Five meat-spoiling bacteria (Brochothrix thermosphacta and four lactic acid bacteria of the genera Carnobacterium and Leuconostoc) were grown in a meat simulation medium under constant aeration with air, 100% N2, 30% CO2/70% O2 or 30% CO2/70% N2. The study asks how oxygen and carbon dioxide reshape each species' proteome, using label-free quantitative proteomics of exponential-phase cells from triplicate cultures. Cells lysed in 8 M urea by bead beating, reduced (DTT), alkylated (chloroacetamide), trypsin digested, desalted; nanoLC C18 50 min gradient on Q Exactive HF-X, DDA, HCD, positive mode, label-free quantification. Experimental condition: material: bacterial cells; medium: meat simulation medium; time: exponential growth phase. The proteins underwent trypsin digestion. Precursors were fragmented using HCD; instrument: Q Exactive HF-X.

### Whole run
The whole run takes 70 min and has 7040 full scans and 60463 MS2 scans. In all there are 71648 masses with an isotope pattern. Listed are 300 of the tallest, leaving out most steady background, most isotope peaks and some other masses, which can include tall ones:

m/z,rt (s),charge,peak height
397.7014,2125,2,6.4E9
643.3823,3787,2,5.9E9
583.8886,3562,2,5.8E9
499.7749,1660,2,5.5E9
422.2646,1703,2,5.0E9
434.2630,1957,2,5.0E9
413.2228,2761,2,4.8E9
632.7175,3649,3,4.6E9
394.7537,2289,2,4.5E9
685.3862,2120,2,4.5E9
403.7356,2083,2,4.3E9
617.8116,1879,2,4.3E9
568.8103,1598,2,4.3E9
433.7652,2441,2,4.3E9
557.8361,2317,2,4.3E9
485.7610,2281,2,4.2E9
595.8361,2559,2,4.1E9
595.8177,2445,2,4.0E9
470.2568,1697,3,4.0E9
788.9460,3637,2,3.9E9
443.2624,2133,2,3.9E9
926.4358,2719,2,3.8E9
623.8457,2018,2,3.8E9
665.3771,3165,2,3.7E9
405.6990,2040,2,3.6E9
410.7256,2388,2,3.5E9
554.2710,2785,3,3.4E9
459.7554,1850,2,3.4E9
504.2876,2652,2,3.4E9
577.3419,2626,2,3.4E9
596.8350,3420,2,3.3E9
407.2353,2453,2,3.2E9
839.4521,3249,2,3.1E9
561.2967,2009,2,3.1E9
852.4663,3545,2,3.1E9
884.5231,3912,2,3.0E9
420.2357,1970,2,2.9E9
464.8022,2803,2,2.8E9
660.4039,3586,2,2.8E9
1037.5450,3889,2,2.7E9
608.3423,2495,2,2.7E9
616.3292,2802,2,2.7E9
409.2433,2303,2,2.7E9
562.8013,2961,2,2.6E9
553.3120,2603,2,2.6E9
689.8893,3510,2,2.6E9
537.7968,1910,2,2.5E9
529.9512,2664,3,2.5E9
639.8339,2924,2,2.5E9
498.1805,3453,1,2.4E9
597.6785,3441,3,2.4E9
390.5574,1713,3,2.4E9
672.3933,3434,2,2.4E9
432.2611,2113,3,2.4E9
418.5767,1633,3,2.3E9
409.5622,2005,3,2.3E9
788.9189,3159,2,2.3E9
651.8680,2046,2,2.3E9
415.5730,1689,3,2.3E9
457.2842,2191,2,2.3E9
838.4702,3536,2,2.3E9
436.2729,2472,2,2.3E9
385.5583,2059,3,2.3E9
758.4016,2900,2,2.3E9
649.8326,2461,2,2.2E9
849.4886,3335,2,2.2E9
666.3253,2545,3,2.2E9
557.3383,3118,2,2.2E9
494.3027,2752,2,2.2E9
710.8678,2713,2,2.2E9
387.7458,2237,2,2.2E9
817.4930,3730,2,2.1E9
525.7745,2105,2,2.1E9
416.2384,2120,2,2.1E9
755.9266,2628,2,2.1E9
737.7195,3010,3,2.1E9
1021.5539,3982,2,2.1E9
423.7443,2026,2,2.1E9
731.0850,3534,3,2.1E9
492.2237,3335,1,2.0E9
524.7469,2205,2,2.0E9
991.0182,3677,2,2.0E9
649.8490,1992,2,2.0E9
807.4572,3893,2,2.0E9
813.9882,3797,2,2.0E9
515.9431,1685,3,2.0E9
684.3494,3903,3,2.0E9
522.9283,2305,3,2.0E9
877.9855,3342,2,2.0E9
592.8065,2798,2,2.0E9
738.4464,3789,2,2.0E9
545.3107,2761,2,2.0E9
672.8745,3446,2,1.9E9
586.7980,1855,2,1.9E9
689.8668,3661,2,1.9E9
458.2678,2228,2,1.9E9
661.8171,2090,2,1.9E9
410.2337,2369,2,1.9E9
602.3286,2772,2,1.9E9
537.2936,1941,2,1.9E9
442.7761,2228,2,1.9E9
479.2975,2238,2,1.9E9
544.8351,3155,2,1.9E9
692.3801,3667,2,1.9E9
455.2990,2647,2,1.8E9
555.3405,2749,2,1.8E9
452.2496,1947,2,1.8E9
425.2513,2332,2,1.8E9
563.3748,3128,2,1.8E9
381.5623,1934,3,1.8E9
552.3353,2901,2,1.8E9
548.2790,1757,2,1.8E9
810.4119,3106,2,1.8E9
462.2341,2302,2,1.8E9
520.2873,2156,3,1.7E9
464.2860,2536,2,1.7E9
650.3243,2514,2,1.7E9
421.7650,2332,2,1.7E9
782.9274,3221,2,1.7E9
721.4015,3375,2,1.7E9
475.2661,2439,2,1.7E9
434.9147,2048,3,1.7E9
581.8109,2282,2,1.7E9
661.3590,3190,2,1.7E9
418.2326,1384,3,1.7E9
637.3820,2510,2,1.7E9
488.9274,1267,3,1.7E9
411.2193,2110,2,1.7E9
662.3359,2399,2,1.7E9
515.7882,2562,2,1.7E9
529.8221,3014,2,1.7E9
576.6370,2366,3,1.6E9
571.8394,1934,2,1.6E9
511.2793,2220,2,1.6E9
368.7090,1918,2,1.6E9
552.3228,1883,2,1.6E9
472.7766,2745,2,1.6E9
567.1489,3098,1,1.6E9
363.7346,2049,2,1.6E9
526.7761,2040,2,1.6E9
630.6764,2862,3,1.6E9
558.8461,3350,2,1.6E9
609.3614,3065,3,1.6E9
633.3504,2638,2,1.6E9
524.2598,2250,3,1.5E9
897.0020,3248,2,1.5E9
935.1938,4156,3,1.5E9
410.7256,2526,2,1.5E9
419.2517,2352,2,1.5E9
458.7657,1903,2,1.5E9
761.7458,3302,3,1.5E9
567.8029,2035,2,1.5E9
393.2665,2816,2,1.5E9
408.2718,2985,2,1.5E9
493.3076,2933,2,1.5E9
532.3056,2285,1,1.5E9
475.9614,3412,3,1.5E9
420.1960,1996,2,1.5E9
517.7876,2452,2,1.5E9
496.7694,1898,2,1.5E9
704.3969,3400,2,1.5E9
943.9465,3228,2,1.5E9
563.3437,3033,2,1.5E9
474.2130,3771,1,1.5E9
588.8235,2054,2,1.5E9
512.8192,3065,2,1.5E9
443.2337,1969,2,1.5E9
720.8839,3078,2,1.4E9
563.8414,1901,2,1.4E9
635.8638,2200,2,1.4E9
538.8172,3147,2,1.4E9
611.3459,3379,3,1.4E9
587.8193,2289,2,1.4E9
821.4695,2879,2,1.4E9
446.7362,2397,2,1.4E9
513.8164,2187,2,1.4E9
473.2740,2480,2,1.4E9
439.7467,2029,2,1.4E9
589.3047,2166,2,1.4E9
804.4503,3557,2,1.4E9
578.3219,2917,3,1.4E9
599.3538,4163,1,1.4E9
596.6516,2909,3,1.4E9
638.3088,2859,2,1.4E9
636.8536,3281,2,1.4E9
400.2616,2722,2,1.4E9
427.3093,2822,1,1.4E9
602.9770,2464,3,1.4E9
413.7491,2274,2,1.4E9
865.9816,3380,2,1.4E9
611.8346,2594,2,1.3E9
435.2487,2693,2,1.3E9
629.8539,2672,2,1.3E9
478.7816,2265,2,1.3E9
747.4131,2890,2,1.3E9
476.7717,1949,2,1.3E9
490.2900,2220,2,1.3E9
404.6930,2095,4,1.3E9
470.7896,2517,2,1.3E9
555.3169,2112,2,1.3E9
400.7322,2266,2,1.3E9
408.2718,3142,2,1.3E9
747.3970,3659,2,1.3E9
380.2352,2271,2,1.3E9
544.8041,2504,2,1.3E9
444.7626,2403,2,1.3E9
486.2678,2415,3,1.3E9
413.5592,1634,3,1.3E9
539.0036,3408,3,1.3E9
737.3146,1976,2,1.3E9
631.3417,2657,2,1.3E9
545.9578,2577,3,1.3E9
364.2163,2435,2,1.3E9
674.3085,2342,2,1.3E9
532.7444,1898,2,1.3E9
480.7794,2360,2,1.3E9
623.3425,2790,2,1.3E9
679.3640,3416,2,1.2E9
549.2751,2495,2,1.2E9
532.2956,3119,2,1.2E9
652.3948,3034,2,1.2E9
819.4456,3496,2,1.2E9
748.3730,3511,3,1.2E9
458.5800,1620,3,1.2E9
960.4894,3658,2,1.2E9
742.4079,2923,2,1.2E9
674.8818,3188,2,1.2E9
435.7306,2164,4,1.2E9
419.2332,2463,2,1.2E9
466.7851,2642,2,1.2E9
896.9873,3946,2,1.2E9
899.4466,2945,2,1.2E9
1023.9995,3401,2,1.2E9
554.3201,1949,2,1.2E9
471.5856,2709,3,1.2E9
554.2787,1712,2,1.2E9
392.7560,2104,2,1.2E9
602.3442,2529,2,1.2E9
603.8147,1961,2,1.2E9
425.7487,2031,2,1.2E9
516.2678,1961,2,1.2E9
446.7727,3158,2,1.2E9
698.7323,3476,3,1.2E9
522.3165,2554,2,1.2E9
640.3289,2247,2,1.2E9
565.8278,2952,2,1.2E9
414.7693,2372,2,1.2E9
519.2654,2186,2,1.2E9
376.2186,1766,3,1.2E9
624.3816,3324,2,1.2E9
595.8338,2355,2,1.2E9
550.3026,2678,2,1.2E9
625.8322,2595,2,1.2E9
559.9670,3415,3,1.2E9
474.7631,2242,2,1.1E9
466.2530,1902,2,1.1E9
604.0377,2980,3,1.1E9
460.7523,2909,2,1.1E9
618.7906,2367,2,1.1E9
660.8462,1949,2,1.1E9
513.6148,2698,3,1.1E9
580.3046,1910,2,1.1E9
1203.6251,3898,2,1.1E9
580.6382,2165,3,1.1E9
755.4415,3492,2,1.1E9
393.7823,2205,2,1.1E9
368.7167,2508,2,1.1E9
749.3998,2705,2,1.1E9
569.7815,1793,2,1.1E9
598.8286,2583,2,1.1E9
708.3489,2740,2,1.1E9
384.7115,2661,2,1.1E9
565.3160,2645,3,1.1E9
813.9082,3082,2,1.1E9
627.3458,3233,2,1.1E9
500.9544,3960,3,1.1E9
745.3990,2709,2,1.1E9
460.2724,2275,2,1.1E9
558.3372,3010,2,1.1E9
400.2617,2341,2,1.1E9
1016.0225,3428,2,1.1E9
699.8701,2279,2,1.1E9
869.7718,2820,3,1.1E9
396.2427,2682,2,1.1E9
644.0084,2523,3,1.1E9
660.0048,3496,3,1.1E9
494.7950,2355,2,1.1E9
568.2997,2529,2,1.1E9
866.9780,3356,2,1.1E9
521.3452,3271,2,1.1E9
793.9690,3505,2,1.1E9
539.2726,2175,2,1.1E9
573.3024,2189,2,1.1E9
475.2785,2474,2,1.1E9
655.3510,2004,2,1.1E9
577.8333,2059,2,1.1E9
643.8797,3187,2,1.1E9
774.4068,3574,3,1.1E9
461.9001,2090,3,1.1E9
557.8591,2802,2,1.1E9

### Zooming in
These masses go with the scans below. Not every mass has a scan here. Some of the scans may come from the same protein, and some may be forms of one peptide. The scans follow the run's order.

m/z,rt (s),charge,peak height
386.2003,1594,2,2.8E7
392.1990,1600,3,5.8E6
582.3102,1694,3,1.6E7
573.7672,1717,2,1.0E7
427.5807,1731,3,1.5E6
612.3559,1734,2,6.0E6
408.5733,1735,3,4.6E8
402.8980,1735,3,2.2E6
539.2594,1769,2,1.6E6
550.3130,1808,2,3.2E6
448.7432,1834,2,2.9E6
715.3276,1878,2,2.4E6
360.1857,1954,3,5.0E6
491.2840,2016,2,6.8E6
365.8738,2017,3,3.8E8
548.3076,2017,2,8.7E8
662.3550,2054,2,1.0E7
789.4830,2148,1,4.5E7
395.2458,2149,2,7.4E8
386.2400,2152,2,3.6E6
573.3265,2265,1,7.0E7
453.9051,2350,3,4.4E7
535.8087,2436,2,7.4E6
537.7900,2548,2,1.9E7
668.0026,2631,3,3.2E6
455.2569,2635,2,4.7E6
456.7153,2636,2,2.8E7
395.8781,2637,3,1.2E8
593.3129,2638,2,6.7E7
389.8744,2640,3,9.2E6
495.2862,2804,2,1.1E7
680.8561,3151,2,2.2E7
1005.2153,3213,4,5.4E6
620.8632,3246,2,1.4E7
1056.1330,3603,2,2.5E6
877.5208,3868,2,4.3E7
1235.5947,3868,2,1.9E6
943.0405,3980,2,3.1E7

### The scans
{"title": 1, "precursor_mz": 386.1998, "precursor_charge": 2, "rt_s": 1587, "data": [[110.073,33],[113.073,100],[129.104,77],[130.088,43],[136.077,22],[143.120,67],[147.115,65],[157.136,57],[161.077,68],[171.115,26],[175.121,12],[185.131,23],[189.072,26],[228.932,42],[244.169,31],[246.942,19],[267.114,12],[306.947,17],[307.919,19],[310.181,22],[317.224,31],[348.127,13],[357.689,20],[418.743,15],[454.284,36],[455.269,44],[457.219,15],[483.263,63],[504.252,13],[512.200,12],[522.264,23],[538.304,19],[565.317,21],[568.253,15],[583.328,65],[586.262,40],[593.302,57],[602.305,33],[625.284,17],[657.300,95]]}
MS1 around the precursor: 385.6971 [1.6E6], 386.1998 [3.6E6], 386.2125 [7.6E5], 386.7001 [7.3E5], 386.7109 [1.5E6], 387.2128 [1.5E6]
Peptide candidates:
- GMEHGLK (99%)
Source protein: Small ribosomal subunit protein uS11 (rpsK, A0A1D2KGU2)
Identified fragments:
110.073 H immonium
129.104 y1-H2O
130.088 y1-NH3
147.115 y1
161.077 a2
189.072 b2
317.224 y3
357.689 y6(2+)
454.284 y4
512.200 b5
565.317 y5-H2O
583.328 y5
625.284 b6

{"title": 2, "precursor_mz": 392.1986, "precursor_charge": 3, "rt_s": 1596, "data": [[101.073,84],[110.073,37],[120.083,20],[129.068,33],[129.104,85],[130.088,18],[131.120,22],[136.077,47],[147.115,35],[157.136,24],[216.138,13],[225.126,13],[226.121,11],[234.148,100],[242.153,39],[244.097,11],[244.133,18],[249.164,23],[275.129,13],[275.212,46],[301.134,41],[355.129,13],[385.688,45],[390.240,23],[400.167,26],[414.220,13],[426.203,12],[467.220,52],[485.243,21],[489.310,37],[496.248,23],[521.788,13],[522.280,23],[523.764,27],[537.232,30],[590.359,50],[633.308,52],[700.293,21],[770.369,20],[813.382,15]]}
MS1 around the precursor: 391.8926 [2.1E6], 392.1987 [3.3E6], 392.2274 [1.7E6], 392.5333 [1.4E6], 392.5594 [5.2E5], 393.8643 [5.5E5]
Peptide candidates:
- GAIYHHFDSK (99%)
Source protein: TetR/AcrR family transcriptional regulator (CNY62_08620, A0A1D2LXV7)
Identified fragments:
101.073 a2
110.073 H immonium
120.083 F immonium
129.068 b2
129.104 y1-H2O
130.088 y1-NH3
136.077 Y immonium
147.115 y1
216.138 y2-H2O
234.148 y2
242.153 b3
275.129 HH internal
301.134 YH internal
385.688 y6(2+)
400.167 HFD internal
414.220 IYH internal
467.220 y7(2+)
496.248 y4
523.764 y8(2+)
537.232 HHFD internal
633.308 y5
770.369 y6

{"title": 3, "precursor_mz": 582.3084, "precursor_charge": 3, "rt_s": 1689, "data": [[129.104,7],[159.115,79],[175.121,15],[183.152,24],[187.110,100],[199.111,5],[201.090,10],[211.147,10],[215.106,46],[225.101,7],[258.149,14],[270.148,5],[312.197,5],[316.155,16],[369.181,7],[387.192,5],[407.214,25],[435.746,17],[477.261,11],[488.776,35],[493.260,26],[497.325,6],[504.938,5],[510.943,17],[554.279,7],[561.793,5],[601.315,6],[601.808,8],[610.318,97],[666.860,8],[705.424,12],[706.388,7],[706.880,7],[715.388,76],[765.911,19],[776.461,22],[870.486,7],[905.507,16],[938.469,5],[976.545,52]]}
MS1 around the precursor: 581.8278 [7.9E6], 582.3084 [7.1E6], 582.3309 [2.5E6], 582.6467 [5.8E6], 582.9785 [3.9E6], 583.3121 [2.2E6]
Peptide candidates:
- DVTPIPHN[Deamidated]GC[Carbamidomethyl]RPPKR (99%)
Source protein: Small ribosomal subunit protein uS11 (rpsK, A0A1D2KGU2)
Identified fragments:
175.121 y1
183.152 PI-CO internal
187.110 a2
199.111 TP internal
211.147 PI internal
215.106 b2
312.197 TPI internal
316.155 b3
435.746 y7(2+)
477.261 y12(3+)
493.260 y8(2+)
497.325 y4
510.943 y13(3+)
561.793 y9(2+)
601.808 y10-NH3(2+)
610.318 y10(2+)
666.860 y11(2+)
706.880 y12-NH3(2+)
715.388 y12(2+)
765.911 y13(2+)
870.486 y7

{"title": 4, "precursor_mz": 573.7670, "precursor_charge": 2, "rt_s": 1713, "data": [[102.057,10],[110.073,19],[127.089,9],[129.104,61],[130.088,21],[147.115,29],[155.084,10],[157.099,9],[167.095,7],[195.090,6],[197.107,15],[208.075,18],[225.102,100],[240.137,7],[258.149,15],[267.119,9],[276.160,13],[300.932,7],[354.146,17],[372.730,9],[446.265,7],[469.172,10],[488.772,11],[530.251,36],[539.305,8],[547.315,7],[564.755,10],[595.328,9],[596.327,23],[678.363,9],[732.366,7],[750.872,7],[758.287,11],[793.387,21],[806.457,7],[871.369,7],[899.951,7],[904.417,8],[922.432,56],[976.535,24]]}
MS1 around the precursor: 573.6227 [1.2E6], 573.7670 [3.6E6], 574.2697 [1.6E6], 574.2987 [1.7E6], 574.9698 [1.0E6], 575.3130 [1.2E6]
Peptide candidates:
- SHEDMTGLEK (99%)
Source protein: TetR/AcrR family transcriptional regulator (CNY62_08620, A0A1D2LXV7)
Identified fragments:
102.057 E immonium
110.073 H immonium
129.104 y1-H2O
130.088 y1-NH3
147.115 y1
197.107 a2
225.102 b2
258.149 y2-H2O
276.160 y2
354.146 b3
446.265 y4
469.172 b4
530.251 y9(2+)
547.315 y5
564.755 p-H2O(2+)
678.363 y6
758.287 b7
793.387 y7
871.369 b8
904.417 y8-H2O
922.432 y8

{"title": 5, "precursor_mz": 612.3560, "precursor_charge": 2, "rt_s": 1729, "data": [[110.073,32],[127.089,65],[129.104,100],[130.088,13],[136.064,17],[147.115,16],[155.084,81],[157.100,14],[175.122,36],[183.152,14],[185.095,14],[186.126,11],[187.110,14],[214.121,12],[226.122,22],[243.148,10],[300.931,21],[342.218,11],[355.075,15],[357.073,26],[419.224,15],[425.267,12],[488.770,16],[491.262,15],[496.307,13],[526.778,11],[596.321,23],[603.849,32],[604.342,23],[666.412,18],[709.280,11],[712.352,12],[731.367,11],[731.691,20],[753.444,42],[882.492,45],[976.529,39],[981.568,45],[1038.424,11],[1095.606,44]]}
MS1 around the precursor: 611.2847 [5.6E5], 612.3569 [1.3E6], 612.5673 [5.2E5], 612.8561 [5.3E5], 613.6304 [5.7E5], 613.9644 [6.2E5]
Peptide candidates:
- KNVESGIAHIR (99%)
Source protein: Small ribosomal subunit protein uS11 (rpsK, A0A1D2KGU2)
Identified fragments:
110.073 H immonium
175.122 y1
226.122 b2-NH3
243.148 b2
342.218 b3
425.267 y3
496.307 y4
666.412 y6
753.444 y7
882.492 y8
981.568 y9
1095.606 y10

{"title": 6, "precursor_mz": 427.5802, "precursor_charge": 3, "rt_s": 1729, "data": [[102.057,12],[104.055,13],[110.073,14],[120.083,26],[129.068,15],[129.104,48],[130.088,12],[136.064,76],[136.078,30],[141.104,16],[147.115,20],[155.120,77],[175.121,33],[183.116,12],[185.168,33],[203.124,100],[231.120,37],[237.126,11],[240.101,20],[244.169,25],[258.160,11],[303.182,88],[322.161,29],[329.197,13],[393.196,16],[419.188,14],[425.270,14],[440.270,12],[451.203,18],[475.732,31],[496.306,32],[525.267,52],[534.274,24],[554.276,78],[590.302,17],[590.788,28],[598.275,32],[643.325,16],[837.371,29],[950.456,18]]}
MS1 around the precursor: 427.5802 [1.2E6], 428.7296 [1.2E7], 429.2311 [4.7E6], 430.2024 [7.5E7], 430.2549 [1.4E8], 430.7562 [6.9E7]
Peptide candidates: not identified

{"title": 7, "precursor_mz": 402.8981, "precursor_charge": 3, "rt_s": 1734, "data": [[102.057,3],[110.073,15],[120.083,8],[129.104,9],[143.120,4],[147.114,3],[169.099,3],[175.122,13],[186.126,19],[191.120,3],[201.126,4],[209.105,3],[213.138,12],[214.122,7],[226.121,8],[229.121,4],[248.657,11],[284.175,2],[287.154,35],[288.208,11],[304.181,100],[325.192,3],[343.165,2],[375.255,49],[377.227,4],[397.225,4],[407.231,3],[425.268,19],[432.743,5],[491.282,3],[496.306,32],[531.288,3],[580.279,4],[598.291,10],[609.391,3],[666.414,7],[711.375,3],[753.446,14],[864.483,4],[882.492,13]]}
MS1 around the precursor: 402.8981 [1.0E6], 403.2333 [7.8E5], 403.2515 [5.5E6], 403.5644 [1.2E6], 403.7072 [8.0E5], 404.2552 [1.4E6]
Relative to scan 5, the neutral mass is about 17.02 Da lighter. Recurring here: that scan's y1, y3, y4, y6, y7 and y8. Shifted by that mass: scan 5's b2 to 226.121, b3 to 325.192.
Peptide candidates:
- KN[Ammonia-loss]VESGIAHIR (75%)
Source protein: Small ribosomal subunit protein uS11 (rpsK, A0A1D2KGU2), if the peptide is right
Identified fragments:
102.057 E immonium
110.073 H immonium
175.122 y1
201.126 VE-CO internal
209.105 AH internal
213.138 y3(2+)
226.121 b2
229.121 VE internal
248.657 y4(2+)
288.208 y2
325.192 b3
377.227 y7(2+)
397.225 p-NH3(3+)
425.268 y3
432.743 y8-H2O(2+)
491.282 y9(2+)
496.306 y4
580.279 b6-H2O
598.291 b6
609.391 y5
666.414 y6
711.375 b7
753.446 y7
864.483 y8-H2O
882.492 y8

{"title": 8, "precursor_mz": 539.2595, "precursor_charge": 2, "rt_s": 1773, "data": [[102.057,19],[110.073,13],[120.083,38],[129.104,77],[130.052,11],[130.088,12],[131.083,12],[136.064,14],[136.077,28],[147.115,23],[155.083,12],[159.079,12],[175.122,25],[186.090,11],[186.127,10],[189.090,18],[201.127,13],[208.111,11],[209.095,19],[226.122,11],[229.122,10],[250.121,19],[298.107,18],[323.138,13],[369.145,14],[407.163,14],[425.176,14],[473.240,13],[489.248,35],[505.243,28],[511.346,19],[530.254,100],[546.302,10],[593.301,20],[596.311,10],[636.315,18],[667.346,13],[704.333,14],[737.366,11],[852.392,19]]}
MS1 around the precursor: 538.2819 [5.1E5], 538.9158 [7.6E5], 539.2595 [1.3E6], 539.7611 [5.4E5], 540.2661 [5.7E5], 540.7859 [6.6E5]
Peptide candidates:
- QPDTFNAER (99%)
Source protein: Uncharacterized conserved protein (BTBSAS_20016, A0A2X0QHS7)
Identified fragments:
102.057 E immonium
120.083 F immonium
175.122 y1
208.111 b2-H2O
209.095 b2-NH3
226.122 b2
323.138 b3-H2O
425.176 b4-NH3
489.248 y4
530.254 p-H2O(2+)
636.315 y5
737.366 y6
852.392 y7

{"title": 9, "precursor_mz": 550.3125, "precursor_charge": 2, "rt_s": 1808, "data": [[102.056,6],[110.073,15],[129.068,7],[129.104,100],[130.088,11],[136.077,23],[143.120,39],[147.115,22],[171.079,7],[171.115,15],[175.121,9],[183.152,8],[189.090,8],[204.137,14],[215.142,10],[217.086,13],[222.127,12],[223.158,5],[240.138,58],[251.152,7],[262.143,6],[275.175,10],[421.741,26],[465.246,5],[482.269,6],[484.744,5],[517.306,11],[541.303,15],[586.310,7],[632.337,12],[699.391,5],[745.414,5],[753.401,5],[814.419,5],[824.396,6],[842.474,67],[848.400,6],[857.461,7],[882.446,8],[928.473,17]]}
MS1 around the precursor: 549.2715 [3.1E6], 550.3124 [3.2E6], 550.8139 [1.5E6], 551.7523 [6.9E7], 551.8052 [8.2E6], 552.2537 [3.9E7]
Peptide candidates:
- EKPIDGVVDK (99%)
Source protein: Uncharacterized conserved protein (BTBSAS_20016, A0A2X0QHS7)
Identified fragments:
102.056 a1
129.104 y1-H2O
130.088 y1-NH3
147.115 y1
240.138 b2-H2O
262.143 y2
421.741 y8(2+)
482.269 PIDGV internal
517.306 y5
541.303 p-H2O(2+)
632.337 y6
745.414 y7
842.474 y8

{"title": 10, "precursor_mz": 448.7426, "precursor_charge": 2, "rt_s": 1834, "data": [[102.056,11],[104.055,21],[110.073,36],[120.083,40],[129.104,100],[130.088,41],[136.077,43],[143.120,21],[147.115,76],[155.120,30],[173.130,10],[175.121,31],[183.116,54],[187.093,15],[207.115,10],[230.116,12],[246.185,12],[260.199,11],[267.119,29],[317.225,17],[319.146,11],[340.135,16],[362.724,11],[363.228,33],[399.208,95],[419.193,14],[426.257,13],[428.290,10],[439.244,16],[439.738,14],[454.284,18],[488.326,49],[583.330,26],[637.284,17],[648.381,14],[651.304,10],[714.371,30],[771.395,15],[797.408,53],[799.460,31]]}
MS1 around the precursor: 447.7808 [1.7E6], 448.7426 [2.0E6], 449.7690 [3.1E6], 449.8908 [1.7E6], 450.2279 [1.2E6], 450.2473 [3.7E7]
Peptide candidates:
- [Delta:H(2)C(2)]-VGMEHGLK (30%)
Source protein: Small ribosomal subunit protein uS11 (rpsK, A0A1D2KGU2), if the peptide is right
Identified fragments:
102.056 E immonium
104.055 M immonium
110.073 H immonium
129.104 y1-H2O
130.088 y1-NH3
147.115 y1
155.120 a2
183.116 b2
260.199 y2
317.225 y3
319.146 b6(2+)
439.738 p-H2O(2+)
454.284 y4
583.330 y5
637.284 b6
714.371 y6
771.395 y7

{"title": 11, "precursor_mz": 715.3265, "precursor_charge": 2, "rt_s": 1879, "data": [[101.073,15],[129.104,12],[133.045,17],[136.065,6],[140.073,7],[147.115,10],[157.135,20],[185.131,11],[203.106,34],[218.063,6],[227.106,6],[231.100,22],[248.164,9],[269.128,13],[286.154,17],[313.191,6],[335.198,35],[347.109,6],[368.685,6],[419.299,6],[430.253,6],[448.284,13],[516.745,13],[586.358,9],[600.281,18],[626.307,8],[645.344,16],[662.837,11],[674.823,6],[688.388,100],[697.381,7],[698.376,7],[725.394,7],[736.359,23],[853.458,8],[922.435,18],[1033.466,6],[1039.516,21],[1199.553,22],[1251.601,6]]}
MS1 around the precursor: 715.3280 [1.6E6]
Peptide candidates:
- TEC[Carbamidomethyl]GEQNYISTK (99%)
Source protein: Large ribosomal subunit protein bL33 (rpmG, A0A1D2L7K7)
Identified fragments:
101.073 Q immonium
129.104 y1-H2O
133.045 C(cam) immonium
147.115 y1
203.106 a2
231.100 b2
248.164 y2
335.198 y3
347.109 EC[Carbamidomethyl]G internal
448.284 y4
600.281 y10(2+)
725.394 y6
853.458 y7
1039.516 y9
1199.553 y10

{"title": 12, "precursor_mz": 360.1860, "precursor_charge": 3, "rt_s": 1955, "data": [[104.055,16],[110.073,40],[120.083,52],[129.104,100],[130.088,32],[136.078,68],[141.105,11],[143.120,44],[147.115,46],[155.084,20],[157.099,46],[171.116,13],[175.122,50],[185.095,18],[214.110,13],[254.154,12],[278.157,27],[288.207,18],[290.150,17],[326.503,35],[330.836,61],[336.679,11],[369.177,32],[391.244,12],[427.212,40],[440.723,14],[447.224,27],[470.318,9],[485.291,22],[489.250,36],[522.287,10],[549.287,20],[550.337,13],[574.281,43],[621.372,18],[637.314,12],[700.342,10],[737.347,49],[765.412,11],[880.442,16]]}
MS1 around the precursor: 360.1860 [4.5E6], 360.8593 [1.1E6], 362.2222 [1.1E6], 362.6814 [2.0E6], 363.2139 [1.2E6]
Peptide candidates:
- TPDKDMLMK (99%)
Source protein: Putative HTH-type transcriptional regulator AnsR (BTBSAS_10023, A0A1D2KSM2)
Identified fragments:
104.055 M immonium
129.104 y1-H2O
130.088 y1-NH3
147.115 y1
171.116 a2
278.157 y2
326.503 y8(3+)
391.244 y3
440.723 y7(2+)
489.250 y8(2+)
522.287 y4
637.314 y5
700.342 PDKDML internal
765.412 y6
880.442 y7

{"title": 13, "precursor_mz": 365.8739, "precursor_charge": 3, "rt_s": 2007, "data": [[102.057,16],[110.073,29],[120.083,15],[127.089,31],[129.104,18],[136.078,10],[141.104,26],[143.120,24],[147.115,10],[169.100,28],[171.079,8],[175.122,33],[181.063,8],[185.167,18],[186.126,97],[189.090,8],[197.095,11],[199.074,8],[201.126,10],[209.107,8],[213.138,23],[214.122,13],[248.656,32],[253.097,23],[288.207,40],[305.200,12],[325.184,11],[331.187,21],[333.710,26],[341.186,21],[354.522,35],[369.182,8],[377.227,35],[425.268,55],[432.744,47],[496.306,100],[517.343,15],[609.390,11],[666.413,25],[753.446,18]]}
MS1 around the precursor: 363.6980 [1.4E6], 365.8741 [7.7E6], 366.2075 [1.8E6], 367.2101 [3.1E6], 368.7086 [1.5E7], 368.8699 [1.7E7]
Relative to scan 5, the neutral mass is about 128.10 Da lighter. The peaks in common include that scan's y1, y3, y4, y6 and y7. Moved by the same mass: that scan's b3 to 214.122 (b2 here).
Peptide candidates:
- NVESGIAHIR (99%)
Source protein: Small ribosomal subunit protein uS11 (rpsK, A0A1D2KGU2)
Identified fragments:
102.057 E immonium
110.073 H immonium
175.122 y1
186.126 a2
197.095 b2-NH3
209.107 AH internal
213.138 y3(2+)
214.122 b2
248.656 y4(2+)
288.207 y2
305.200 y5(2+)
333.710 y6(2+)
377.227 y7(2+)
425.268 y3
432.744 y8-H2O(2+)
496.306 y4
609.390 y5
666.413 y6
753.446 y7

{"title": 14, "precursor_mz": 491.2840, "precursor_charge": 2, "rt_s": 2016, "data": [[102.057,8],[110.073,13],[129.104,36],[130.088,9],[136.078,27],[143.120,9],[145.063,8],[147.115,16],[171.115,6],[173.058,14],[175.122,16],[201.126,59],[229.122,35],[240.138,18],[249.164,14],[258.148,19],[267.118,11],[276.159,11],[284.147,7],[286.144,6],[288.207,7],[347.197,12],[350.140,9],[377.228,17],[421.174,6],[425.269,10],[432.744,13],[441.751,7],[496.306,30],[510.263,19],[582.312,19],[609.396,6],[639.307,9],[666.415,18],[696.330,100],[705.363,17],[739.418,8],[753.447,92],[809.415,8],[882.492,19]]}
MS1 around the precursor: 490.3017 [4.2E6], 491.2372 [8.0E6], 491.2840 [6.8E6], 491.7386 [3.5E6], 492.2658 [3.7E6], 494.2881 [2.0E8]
Compared with scan 13, the neutral mass is about 114.05 Da lighter. Recurring here: that scan's y1, y2, y3, y4, y5, y6, y7 and y7(2+).
Peptide candidates:
- VESGIAHIR (99%)
Source protein: Small ribosomal subunit protein uS11 (rpsK, A0A1D2KGU2)
Identified fragments:
102.057 E immonium
110.073 H immonium
143.120 GI-CO internal
145.063 SG internal
171.115 GI internal
175.122 y1
201.126 a2
229.122 b2
240.138 SGI-H2O internal
258.148 SGI internal
288.207 y2
377.228 y7(2+)
425.269 y3
432.744 y8-H2O(2+)
441.751 y8(2+)
496.306 y4
609.396 y5
666.415 y6
753.447 y7
882.492 y8

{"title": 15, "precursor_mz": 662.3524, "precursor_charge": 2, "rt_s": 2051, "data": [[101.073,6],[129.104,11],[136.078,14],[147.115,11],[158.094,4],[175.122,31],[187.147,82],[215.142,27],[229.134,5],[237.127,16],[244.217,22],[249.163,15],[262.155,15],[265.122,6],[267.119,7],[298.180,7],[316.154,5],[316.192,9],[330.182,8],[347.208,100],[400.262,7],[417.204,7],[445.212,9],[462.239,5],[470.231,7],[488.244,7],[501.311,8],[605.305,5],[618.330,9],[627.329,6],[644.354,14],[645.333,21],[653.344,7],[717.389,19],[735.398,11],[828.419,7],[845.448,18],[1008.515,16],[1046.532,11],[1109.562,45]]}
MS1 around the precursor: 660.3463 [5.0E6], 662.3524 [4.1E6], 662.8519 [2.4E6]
Peptide candidates:
- TITYQSETGPVK (99%)
Source protein: ABC transporter substrate-binding protein (BTBSAS_10010, A0A1D2KS97)
Identified fragments:
101.073 Q immonium
129.104 y1-H2O
136.078 Y immonium
147.115 y1
187.147 a2
215.142 b2
237.127 TY-CO internal
265.122 TY internal
298.180 b3-H2O
316.192 b3
400.262 y4
501.311 y5
653.344 p-H2O(2+)
717.389 y7
828.419 y8-NH3
845.448 y8
1008.515 y9
1109.562 y10

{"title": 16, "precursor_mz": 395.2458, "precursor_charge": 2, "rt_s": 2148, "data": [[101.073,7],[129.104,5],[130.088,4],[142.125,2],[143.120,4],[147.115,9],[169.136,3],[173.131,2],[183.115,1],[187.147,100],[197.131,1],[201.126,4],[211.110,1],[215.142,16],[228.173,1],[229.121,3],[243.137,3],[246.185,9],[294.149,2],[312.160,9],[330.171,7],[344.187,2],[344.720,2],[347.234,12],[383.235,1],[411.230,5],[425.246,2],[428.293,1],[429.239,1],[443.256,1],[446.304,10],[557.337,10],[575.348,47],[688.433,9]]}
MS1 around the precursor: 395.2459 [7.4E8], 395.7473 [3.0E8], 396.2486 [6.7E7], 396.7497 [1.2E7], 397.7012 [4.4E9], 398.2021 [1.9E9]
Peptide candidates:
- TLEVTVK (99%)
Source protein: Small ribosomal subunit protein uS11 (rpsK, A0A1D2KGU2)
Identified fragments:
129.104 y1-H2O
130.088 y1-NH3
147.115 y1
173.131 VT-CO internal
183.115 VT-H2O internal
187.147 a2
197.131 b2-H2O
201.126 VT internal
211.110 EV-H2O internal
215.142 b2
228.173 y2-H2O
229.121 EV internal
243.137 LE internal
246.185 y2
312.160 EVT-H2O internal
330.171 EVT internal
344.187 b3
344.720 y6(2+)
347.234 y3
425.246 b4-H2O
428.293 y4-H2O
429.239 EVTV internal
443.256 b4
446.304 y4
557.337 y5-H2O
575.348 y5
688.433 y6

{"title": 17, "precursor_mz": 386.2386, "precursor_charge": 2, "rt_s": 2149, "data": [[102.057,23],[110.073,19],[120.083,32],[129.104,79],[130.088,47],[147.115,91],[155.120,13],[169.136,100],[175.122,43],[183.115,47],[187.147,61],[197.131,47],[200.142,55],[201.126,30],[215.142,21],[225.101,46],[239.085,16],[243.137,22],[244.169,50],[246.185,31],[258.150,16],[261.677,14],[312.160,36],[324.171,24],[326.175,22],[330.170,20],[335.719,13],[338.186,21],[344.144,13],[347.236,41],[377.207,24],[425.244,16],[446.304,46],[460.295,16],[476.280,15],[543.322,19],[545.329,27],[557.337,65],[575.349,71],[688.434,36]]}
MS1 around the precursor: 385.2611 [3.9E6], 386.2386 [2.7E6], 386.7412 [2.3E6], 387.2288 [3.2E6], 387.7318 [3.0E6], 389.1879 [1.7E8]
Peptide candidates: no reliable match

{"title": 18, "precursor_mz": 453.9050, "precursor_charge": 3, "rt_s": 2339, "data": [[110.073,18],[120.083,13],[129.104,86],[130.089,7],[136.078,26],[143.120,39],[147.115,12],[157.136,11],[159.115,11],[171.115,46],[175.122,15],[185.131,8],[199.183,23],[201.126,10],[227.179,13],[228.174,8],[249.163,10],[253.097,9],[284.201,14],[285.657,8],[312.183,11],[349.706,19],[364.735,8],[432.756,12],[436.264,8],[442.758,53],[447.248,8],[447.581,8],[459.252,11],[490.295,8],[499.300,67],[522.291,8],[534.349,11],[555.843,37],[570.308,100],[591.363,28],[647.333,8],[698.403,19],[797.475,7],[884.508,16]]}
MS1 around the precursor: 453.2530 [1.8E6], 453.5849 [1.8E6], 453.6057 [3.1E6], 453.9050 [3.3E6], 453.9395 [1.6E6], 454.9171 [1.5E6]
Peptide candidates:
- YLHDLASTFHR (90%)
Source protein: Arginine--tRNA ligase (argS, A0A1D2LC11)
Identified fragments:
110.073 H immonium
120.083 F immonium
136.078 Y immonium
175.122 y1
249.163 a2
312.183 y2
459.252 y3
647.333 y5

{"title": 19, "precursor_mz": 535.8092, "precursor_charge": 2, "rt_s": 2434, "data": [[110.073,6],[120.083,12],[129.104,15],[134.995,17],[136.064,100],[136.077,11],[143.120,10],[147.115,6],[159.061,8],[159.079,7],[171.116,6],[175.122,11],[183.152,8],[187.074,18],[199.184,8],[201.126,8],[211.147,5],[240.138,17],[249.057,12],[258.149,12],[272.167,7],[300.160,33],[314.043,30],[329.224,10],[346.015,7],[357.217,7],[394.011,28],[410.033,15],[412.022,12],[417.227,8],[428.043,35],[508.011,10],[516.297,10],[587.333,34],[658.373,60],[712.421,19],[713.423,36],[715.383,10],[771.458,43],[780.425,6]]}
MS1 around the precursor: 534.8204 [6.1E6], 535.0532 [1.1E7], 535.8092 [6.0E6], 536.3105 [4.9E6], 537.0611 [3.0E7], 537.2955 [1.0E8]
Peptide candidates:
- DAIIAAVNQR (99%)
Source protein: TetR/AcrR family transcriptional regulator (CNY62_08620, A0A1D2LXV7)
Identified fragments:
159.079 a2
175.122 y1
187.074 b2
272.167 a3
300.160 b3
417.227 y3
516.297 y4
587.333 y5
658.373 y6
771.458 y7

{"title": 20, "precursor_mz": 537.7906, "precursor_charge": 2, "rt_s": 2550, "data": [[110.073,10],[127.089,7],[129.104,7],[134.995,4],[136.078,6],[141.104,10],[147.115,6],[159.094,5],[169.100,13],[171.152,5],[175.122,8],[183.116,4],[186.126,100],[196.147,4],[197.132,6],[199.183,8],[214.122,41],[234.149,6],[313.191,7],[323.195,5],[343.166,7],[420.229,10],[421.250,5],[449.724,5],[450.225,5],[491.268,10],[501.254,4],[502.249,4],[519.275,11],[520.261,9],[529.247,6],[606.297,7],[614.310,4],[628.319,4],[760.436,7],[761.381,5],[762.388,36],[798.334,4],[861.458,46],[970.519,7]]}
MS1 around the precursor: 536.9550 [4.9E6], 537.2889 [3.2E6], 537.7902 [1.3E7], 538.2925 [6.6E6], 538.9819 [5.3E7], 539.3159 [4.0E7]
Peptide candidates:
- NVVGVDAWSK (99%)
Source protein: ABC transporter substrate-binding protein (BTBSAS_10010, A0A1D2KS97)
Identified fragments:
129.104 y1-H2O
147.115 y1
159.094 W immonium
186.126 a2
214.122 b2
234.149 y2
313.191 b3
343.166 GVDA internal
420.229 y3
491.268 y4
606.297 y5
762.388 y7
861.458 y8

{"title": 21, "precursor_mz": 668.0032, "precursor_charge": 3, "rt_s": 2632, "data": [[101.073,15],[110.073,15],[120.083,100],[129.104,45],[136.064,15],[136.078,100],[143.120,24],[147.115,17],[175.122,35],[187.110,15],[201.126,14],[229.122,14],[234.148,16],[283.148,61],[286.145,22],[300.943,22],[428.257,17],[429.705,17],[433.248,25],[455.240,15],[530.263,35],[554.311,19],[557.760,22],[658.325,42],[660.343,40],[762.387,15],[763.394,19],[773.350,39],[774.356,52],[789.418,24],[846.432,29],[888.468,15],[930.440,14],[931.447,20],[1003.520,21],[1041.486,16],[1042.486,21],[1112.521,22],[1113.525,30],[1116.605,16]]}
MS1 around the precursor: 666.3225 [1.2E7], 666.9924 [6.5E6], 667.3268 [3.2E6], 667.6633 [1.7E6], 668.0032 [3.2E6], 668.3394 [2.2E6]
Peptide candidates:
- FYN[Deamidated]HSHVIDVENIAQSK (90%)
Source protein: Arginine--tRNA ligase (argS, A0A1D2LC11)
Identified fragments:
101.073 Q immonium
110.073 H immonium
120.083 F immonium
129.104 y1-H2O
136.078 Y immonium
147.115 y1
201.126 ID-CO internal
229.122 ID internal
234.148 y2
283.148 a2
433.248 y4
557.760 b9(2+)
789.418 y7
846.432 y15(2+)
1003.520 y9
1116.605 y10

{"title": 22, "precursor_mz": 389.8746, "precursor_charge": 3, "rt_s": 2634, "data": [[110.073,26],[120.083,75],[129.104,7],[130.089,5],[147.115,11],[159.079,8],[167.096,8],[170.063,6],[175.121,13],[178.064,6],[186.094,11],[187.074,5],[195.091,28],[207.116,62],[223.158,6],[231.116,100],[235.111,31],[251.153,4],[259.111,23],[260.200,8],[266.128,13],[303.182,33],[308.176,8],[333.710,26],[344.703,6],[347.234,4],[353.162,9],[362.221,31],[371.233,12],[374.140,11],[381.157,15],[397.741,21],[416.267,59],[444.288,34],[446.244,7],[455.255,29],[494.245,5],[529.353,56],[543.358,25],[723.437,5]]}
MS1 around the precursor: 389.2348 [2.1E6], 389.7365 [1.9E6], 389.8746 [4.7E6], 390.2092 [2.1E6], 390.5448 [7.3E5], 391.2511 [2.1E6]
Peptide candidates:
- E[Dehydrated]FDAGHILGAR (50%)
- EFD[Dehydrated]AGHILGAR (40%)
The site of the modification is ambiguous.
Source protein: Putative sulfur transferase (yqhL, A0A2X0QVP0)
Identified fragments for the leading candidate:
110.073 H immonium
120.083 F immonium
159.079 DA-CO internal
167.096 GH-CO internal
175.121 y1
187.074 DA internal
195.091 GH internal
223.158 HI-CO internal
231.116 a2
251.153 HI internal
259.111 b2
266.128 AGH internal
303.182 y3
308.176 GHI internal
333.710 y6(2+)
362.221 y7(2+)
374.140 b3
381.157 DAGH internal
397.741 y8(2+)
416.267 y4
455.255 y9(2+)
529.353 y5
723.437 y7

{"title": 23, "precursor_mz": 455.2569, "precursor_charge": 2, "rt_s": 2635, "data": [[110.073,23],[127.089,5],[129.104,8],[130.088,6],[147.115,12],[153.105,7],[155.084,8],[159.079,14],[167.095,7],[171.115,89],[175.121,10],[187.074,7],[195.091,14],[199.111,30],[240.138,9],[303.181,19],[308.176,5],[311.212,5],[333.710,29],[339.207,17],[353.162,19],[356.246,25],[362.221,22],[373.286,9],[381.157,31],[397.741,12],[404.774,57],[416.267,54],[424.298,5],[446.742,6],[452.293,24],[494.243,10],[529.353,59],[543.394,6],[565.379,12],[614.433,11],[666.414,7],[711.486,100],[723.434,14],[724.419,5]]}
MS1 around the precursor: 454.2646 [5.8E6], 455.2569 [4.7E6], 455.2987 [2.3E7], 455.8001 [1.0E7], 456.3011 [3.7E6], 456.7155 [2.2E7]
Peptide candidates:
- DAGHILGAR (99%)
Source protein: Putative sulfur transferase (yqhL, A0A2X0QVP0)
Identified fragments:
110.073 H immonium
159.079 a2
175.121 y1
187.074 b2
303.181 y3
308.176 GHI internal
333.710 y6(2+)
353.162 a4
362.221 y7(2+)
381.157 b4
397.741 y8(2+)
416.267 y4
446.742 p-NH3(2+)
494.243 b5
529.353 y5
666.414 y6
723.434 y7

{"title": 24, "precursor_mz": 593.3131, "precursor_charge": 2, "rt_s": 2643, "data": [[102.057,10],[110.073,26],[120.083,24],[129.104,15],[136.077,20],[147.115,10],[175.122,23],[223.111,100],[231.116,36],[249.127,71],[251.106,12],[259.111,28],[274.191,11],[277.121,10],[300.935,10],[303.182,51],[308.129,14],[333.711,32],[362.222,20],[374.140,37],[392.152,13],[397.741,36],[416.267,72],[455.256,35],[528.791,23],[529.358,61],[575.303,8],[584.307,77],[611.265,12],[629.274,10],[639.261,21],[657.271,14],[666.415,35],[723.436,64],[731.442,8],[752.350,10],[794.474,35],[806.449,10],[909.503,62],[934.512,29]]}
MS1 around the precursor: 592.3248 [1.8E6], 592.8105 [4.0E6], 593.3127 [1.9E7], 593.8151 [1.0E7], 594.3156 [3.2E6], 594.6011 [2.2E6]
Relative to scan 23, the neutral mass is about 276.11 Da heavier. The peaks in common include that scan's y3, y4, y5, y6, y6(2+), y7, y7(2+) and y8(2+). Shifted by that mass: scan 23's b4 to 657.271 (b6 here).
Peptide candidates:
- EFDAGHILGAR (99%)
Source protein: Putative sulfur transferase (yqhL, A0A2X0QVP0)
Identified fragments:
102.057 a1
110.073 H immonium
120.083 F immonium
175.122 y1
249.127 a2
259.111 b2-H2O
277.121 b2
303.182 y3
333.711 y6(2+)
362.222 y7(2+)
374.140 b3-H2O
392.152 b3
397.741 y8(2+)
416.267 y4
455.256 y9(2+)
528.791 y10(2+)
529.358 y5
584.307 p-H2O(2+)
629.274 a6
639.261 b6-H2O
657.271 b6
666.415 y6
723.436 y7
752.350 b7-H2O
794.474 y8
909.503 y9

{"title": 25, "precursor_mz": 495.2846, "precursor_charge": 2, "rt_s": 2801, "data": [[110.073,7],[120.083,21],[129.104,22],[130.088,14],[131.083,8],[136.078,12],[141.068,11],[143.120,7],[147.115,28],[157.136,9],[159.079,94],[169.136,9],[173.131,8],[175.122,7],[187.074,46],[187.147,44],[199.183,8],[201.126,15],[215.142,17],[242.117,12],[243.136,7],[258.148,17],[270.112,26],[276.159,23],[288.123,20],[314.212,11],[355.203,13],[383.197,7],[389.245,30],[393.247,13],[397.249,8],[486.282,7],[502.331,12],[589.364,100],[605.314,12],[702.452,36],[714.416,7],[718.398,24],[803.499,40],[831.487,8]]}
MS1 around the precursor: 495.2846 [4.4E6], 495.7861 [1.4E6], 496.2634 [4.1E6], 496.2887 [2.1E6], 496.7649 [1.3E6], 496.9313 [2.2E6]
Peptide candidates:
- DATISILEK (99%)
Source protein: ABC transporter substrate-binding protein (BTBSAS_10010, A0A1D2KS97)
Identified fragments:
129.104 y1-H2O
130.088 y1-NH3
147.115 y1
159.079 a2
173.131 IS-CO internal
187.074 b2
187.147 TI-CO internal
201.126 IS internal
215.142 TI internal
243.136 LE internal
258.148 y2-H2O
270.112 b3-H2O
276.159 y2
288.123 b3
314.212 ISI internal
383.197 b4-H2O
389.245 y3
393.247 y7-H2O(2+)
486.282 p-H2O(2+)
502.331 y4
589.364 y5
702.452 y6
714.416 b7
803.499 y7

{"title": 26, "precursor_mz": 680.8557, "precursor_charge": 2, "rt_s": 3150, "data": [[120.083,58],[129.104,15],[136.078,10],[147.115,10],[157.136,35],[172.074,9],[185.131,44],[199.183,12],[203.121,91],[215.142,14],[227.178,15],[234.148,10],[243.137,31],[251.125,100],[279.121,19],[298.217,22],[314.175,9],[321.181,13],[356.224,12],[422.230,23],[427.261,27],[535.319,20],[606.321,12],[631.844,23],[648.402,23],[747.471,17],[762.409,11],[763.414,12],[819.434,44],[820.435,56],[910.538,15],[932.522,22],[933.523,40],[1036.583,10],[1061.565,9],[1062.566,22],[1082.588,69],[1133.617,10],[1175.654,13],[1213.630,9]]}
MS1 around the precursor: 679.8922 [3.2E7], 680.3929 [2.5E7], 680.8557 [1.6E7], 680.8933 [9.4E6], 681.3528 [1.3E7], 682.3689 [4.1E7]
Peptide candidates:
- FMGDYVILSTSK (98%)
Source protein: ABC transporter substrate-binding protein (BTBSAS_10010, A0A1D2KS97)
Identified fragments:
120.083 F immonium
129.104 y1-H2O
136.078 Y immonium
147.115 y1
234.148 y2
251.125 a2
279.121 b2
422.230 y4
535.319 y5
648.402 y6
747.471 y7
910.538 y8
1082.588 y10
1213.630 y11
Probably mixed in: AILELGGVADVSSK (2+), giving b2 185.131, b3 298.217, y3 321.181, b4 427.261, y6 606.321, y8 762.409, y9 819.434, y10 932.522, y11 1061.565

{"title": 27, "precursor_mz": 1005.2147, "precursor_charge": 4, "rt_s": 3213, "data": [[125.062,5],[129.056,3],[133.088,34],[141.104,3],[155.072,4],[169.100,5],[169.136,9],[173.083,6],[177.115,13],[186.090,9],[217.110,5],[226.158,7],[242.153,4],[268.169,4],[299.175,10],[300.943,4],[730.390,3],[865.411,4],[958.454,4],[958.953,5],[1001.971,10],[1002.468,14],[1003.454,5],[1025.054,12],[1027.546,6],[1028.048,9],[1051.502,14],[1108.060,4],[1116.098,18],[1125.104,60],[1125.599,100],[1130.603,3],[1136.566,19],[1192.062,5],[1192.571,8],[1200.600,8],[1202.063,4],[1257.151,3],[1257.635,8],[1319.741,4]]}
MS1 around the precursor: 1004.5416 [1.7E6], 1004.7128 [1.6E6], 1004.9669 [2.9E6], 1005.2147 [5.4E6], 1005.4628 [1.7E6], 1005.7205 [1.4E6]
Peptide candidates: no peptide assigned

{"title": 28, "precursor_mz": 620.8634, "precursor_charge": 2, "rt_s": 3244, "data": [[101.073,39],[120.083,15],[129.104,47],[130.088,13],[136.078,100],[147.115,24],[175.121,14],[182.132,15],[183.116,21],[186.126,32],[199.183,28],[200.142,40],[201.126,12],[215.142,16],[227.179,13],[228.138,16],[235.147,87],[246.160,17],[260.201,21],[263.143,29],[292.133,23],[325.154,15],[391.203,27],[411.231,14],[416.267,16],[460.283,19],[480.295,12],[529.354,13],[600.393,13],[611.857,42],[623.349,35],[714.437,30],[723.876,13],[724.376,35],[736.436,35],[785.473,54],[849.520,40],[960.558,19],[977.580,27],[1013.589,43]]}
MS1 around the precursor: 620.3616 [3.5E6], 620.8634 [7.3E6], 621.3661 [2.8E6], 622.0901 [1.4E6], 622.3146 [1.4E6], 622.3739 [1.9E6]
Peptide candidates:
- QVDIANALGIAR (99%)
Source protein: Putative HTH-type transcriptional regulator AnsR (BTBSAS_10023, A0A1D2KSM2)
Identified fragments:
101.073 a1
175.121 y1
200.142 a2
228.138 b2
246.160 y2
325.154 b3-H2O
416.267 y4
529.354 y5
600.393 y6
611.857 p-H2O(2+)
714.437 y7
785.473 y8
1013.589 y10
Probably mixed in: VYQLLYAELK (2+), giving y1 147.115, y2 260.201, b2 263.143, b3 391.203, y4 460.283, y5 623.349, y6 736.436, y7 849.520, y8 977.580

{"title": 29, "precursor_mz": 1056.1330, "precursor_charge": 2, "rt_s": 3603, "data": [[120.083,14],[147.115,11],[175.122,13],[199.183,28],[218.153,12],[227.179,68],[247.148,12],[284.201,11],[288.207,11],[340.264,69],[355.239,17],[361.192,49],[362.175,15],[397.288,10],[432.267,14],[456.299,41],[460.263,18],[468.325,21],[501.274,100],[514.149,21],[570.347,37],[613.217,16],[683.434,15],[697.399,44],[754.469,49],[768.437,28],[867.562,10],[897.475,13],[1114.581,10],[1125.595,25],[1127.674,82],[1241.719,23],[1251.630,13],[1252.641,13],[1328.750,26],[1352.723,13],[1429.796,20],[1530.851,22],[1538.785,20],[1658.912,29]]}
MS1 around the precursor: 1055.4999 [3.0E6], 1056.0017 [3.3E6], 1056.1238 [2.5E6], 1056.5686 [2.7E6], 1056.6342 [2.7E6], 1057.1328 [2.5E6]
Peptide candidates:
- IILIGATTSNPYIAINPAIR (99%)
Source protein: Replication-associated recombination protein A (rarA, A0A2X0QDE6)
Identified fragments:
175.122 y1
199.183 a2
227.179 b2
284.201 LIG internal
288.207 y2
340.264 b3
355.239 LIGA internal
397.288 ILIG internal
456.299 y4
570.347 y5
683.434 y6
754.469 y7
867.562 y8
1127.674 y10
1241.719 y11
1328.750 y12
1429.796 y13
1530.851 y14
1658.912 y16
Probably mixed in: VFNVLGENIDLEAPVPADAK (2+), giving y1 147.115, y2 218.153, b2 247.148, b3 361.192, b4 460.263, y5 501.274, y7 697.399, y8 768.437, y9 897.475, y11 1125.595, y13 1352.723, y15 1538.785

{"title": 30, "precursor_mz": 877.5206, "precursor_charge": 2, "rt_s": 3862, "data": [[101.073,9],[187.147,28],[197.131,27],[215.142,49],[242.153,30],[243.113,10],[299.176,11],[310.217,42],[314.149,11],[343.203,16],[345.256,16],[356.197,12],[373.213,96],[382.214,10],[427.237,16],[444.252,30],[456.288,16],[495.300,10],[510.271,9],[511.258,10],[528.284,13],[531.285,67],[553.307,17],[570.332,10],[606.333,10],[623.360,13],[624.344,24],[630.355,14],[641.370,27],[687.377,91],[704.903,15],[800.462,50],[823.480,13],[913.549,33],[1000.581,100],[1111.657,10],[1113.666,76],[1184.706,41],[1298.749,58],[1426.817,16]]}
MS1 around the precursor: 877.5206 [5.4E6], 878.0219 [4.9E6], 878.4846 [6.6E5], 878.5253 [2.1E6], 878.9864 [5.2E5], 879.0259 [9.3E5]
Peptide candidates:
- ITLQNALSLIGVSAPEK (99%)
Source protein: Arginine--tRNA ligase (argS, A0A1D2LC11)
Identified fragments:
101.073 Q immonium
187.147 a2
197.131 b2-H2O
215.142 b2
242.153 LQ internal
243.113 QN internal
299.176 NAL internal
310.217 b3-H2O
314.149 QNA internal
343.203 TLQ internal
356.197 LQN internal
373.213 y3
427.237 LQNA internal
444.252 y4
456.288 b4
531.285 y5
553.307 b5-NH3
570.332 b5
623.360 b6-H2O
624.344 b6-NH3
630.355 y6
641.370 b6
687.377 y7
704.903 y14-H2O(2+)
800.462 y8
823.480 b8-H2O
913.549 y9
1000.581 y10
1113.666 y11
1184.706 y12
1298.749 y13
1426.817 y14

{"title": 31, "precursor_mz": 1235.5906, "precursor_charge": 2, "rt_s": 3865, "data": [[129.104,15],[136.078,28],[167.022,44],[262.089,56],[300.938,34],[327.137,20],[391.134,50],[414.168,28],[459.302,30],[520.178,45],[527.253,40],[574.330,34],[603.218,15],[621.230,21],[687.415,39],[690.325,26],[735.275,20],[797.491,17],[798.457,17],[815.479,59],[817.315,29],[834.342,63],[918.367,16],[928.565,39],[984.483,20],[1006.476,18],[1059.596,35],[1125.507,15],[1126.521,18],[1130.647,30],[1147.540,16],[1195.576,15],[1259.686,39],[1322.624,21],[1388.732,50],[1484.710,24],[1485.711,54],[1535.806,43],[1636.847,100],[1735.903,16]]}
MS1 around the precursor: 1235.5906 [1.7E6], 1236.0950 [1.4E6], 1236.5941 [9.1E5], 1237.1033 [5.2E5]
Peptide candidates:
- M[Oxidation]NEETNVTFEEAMIQLDNVVK (99%)
Source protein: Exodeoxyribonuclease 7 small subunit (xseB, A0A1D2LNW5)
Identified fragments:
129.104 y1-H2O
262.089 b2
327.137 b3-CH4SO
391.134 b3
459.302 y4
520.178 b4
574.330 y5
603.218 b5-H2O
621.230 b5
687.415 y6
735.275 b6
798.457 y7-NH3
815.479 y7
817.315 b7-NH3
834.342 b7
918.367 b8-NH3
928.565 y8
1059.596 y9
1130.647 y10
1259.686 y11
1388.732 y12
1535.806 y13
1636.847 y14
1735.903 y15

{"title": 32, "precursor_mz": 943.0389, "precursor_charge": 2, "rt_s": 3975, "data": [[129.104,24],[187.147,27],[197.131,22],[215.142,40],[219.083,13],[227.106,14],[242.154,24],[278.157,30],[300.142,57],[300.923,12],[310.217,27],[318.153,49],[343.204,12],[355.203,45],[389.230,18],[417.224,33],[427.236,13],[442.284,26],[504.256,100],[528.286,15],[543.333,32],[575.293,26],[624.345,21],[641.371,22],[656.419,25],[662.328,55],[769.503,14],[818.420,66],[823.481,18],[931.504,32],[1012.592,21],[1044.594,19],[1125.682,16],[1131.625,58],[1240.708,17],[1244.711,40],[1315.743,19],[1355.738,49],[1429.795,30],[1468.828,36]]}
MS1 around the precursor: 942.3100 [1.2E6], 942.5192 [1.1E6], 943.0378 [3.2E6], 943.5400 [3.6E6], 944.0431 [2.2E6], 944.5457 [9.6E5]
Compared with scan 30, the neutral mass is about 131.04 Da heavier. The peaks in common include that scan's b2 and b6. Moved by the same mass: that scan's y3 to 504.256 (y4 here), y4 to 575.293 (y5 here), y5 to 662.328 (y6 here), y7 to 818.420 (y8 here), y8 to 931.504 (y9 here).
Peptide candidates:
- ITLQNALSLIGVSAPEKM (99%)
Source protein: Arginine--tRNA ligase (argS, A0A1D2LC11)
Identified fragments:
187.147 a2
197.131 b2-H2O
215.142 b2
227.106 PE internal
242.154 LQ internal
278.157 y2
310.217 b3-H2O
343.204 TLQ internal
355.203 PEK internal
427.236 LQNA internal
504.256 y4
575.293 y5
624.345 b6-NH3
641.371 b6
662.328 y6
818.420 y8
823.481 b8-H2O
931.504 y9
1044.594 y10
1131.625 y11
1244.711 y12
1315.743 y13
1429.795 y14

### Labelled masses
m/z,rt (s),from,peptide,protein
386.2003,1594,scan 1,GMEHGLK,rpsK
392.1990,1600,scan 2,GAIYHHFDSK,TetR/AcrR family transcriptional regulator (A0A1D2LXV7)
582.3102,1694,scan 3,DVTPIPHN[Deamidated]GC[Carbamidomethyl]RPPKR,rpsK
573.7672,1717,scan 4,SHEDMTGLEK,TetR/AcrR family transcriptional regulator (A0A1D2LXV7)
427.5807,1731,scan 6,unknown,-
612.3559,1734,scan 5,KNVESGIAHIR,rpsK
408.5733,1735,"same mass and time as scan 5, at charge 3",KNVESGIAHIR,rpsK
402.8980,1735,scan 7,KN[Ammonia-loss]VESGIAHIR (uncertain),"rpsK, if the peptide is right"
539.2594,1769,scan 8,QPDTFNAER,Uncharacterized conserved protein (A0A2X0QHS7)
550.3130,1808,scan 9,EKPIDGVVDK,Uncharacterized conserved protein (A0A2X0QHS7)
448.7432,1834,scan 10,[Delta:H(2)C(2)]-VGMEHGLK (only a guess),"rpsK, if the peptide is right"
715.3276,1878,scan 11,TEC[Carbamidomethyl]GEQNYISTK,rpmG
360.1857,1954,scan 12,TPDKDMLMK,Putative HTH-type transcriptional regulator AnsR (A0A1D2KSM2)
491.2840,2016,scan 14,VESGIAHIR,rpsK
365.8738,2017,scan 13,NVESGIAHIR,rpsK
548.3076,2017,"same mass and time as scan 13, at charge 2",NVESGIAHIR,rpsK
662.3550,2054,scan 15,TITYQSETGPVK,ABC transporter substrate-binding protein (A0A1D2KS97)
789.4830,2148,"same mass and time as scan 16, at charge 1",TLEVTVK,rpsK
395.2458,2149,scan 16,TLEVTVK,rpsK
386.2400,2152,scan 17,unknown,-
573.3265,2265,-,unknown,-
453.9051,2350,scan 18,YLHDLASTFHR,argS
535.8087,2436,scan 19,DAIIAAVNQR,TetR/AcrR family transcriptional regulator (A0A1D2LXV7)
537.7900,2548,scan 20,NVVGVDAWSK,ABC transporter substrate-binding protein (A0A1D2KS97)
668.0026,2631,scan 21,FYN[Deamidated]HSHVIDVENIAQSK,argS
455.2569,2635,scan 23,DAGHILGAR,yqhL
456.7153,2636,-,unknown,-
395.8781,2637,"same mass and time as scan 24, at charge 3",EFDAGHILGAR,yqhL
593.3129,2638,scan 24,EFDAGHILGAR,yqhL
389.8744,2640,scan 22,E[Dehydrated]FDAGHILGAR (site uncertain),yqhL
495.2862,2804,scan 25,DATISILEK,ABC transporter substrate-binding protein (A0A1D2KS97)
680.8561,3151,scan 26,FMGDYVILSTSK,ABC transporter substrate-binding protein (A0A1D2KS97)
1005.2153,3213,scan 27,unknown,-
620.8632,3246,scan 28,QVDIANALGIAR,Putative HTH-type transcriptional regulator AnsR (A0A1D2KSM2)
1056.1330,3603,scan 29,IILIGATTSNPYIAINPAIR,rarA
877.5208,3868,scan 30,ITLQNALSLIGVSAPEK,argS
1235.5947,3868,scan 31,M[Oxidation]NEETNVTFEEAMIQLDNVVK,xseB
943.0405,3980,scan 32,ITLQNALSLIGVSAPEKM,argS

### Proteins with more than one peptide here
- Scans 1, 3, 5, 13, 14 and 16: 6 peptides of Small ribosomal subunit protein uS11 (rpsK, A0A1D2KGU2). These scans cover residues 14-24, 74-87 and 112-126 of its 129 residues. Scans 7 and 10 may belong here too.
- Scans 2, 4 and 19: 3 peptides of TetR/AcrR family transcriptional regulator (CNY62_08620, A0A1D2LXV7). These scans cover residues 45-64 and 77-86 of its 213 residues.
- Scans 8 and 9: 2 peptides of Uncharacterized conserved protein (BTBSAS_20016, A0A2X0QHS7). These scans cover residues 84-93 and 104-112 of its 207 residues.
- Scans 12 and 28: 2 peptides of Putative HTH-type transcriptional regulator AnsR (BTBSAS_10023, A0A1D2KSM2). These scans cover residues 15-26 and 38-46 of its 104 residues.
- Scans 15, 20, 25 and 26: 4 peptides of ABC transporter substrate-binding protein (BTBSAS_10010, A0A1D2KS97). These scans cover residues 38-49, 73-82, 183-191 and 242-253 of its 307 residues.
- Scans 18, 21, 30 and 32: 4 peptides of Arginine--tRNA ligase (argS, A0A1D2LC11). These scans cover residues 503-530 and 541-558 of its 558 residues.
- Scans 22, 23 and 24: 2 peptides of Putative sulfur transferase (yqhL, A0A2X0QVP0). These scans cover residues 54-64 of its 126 residues.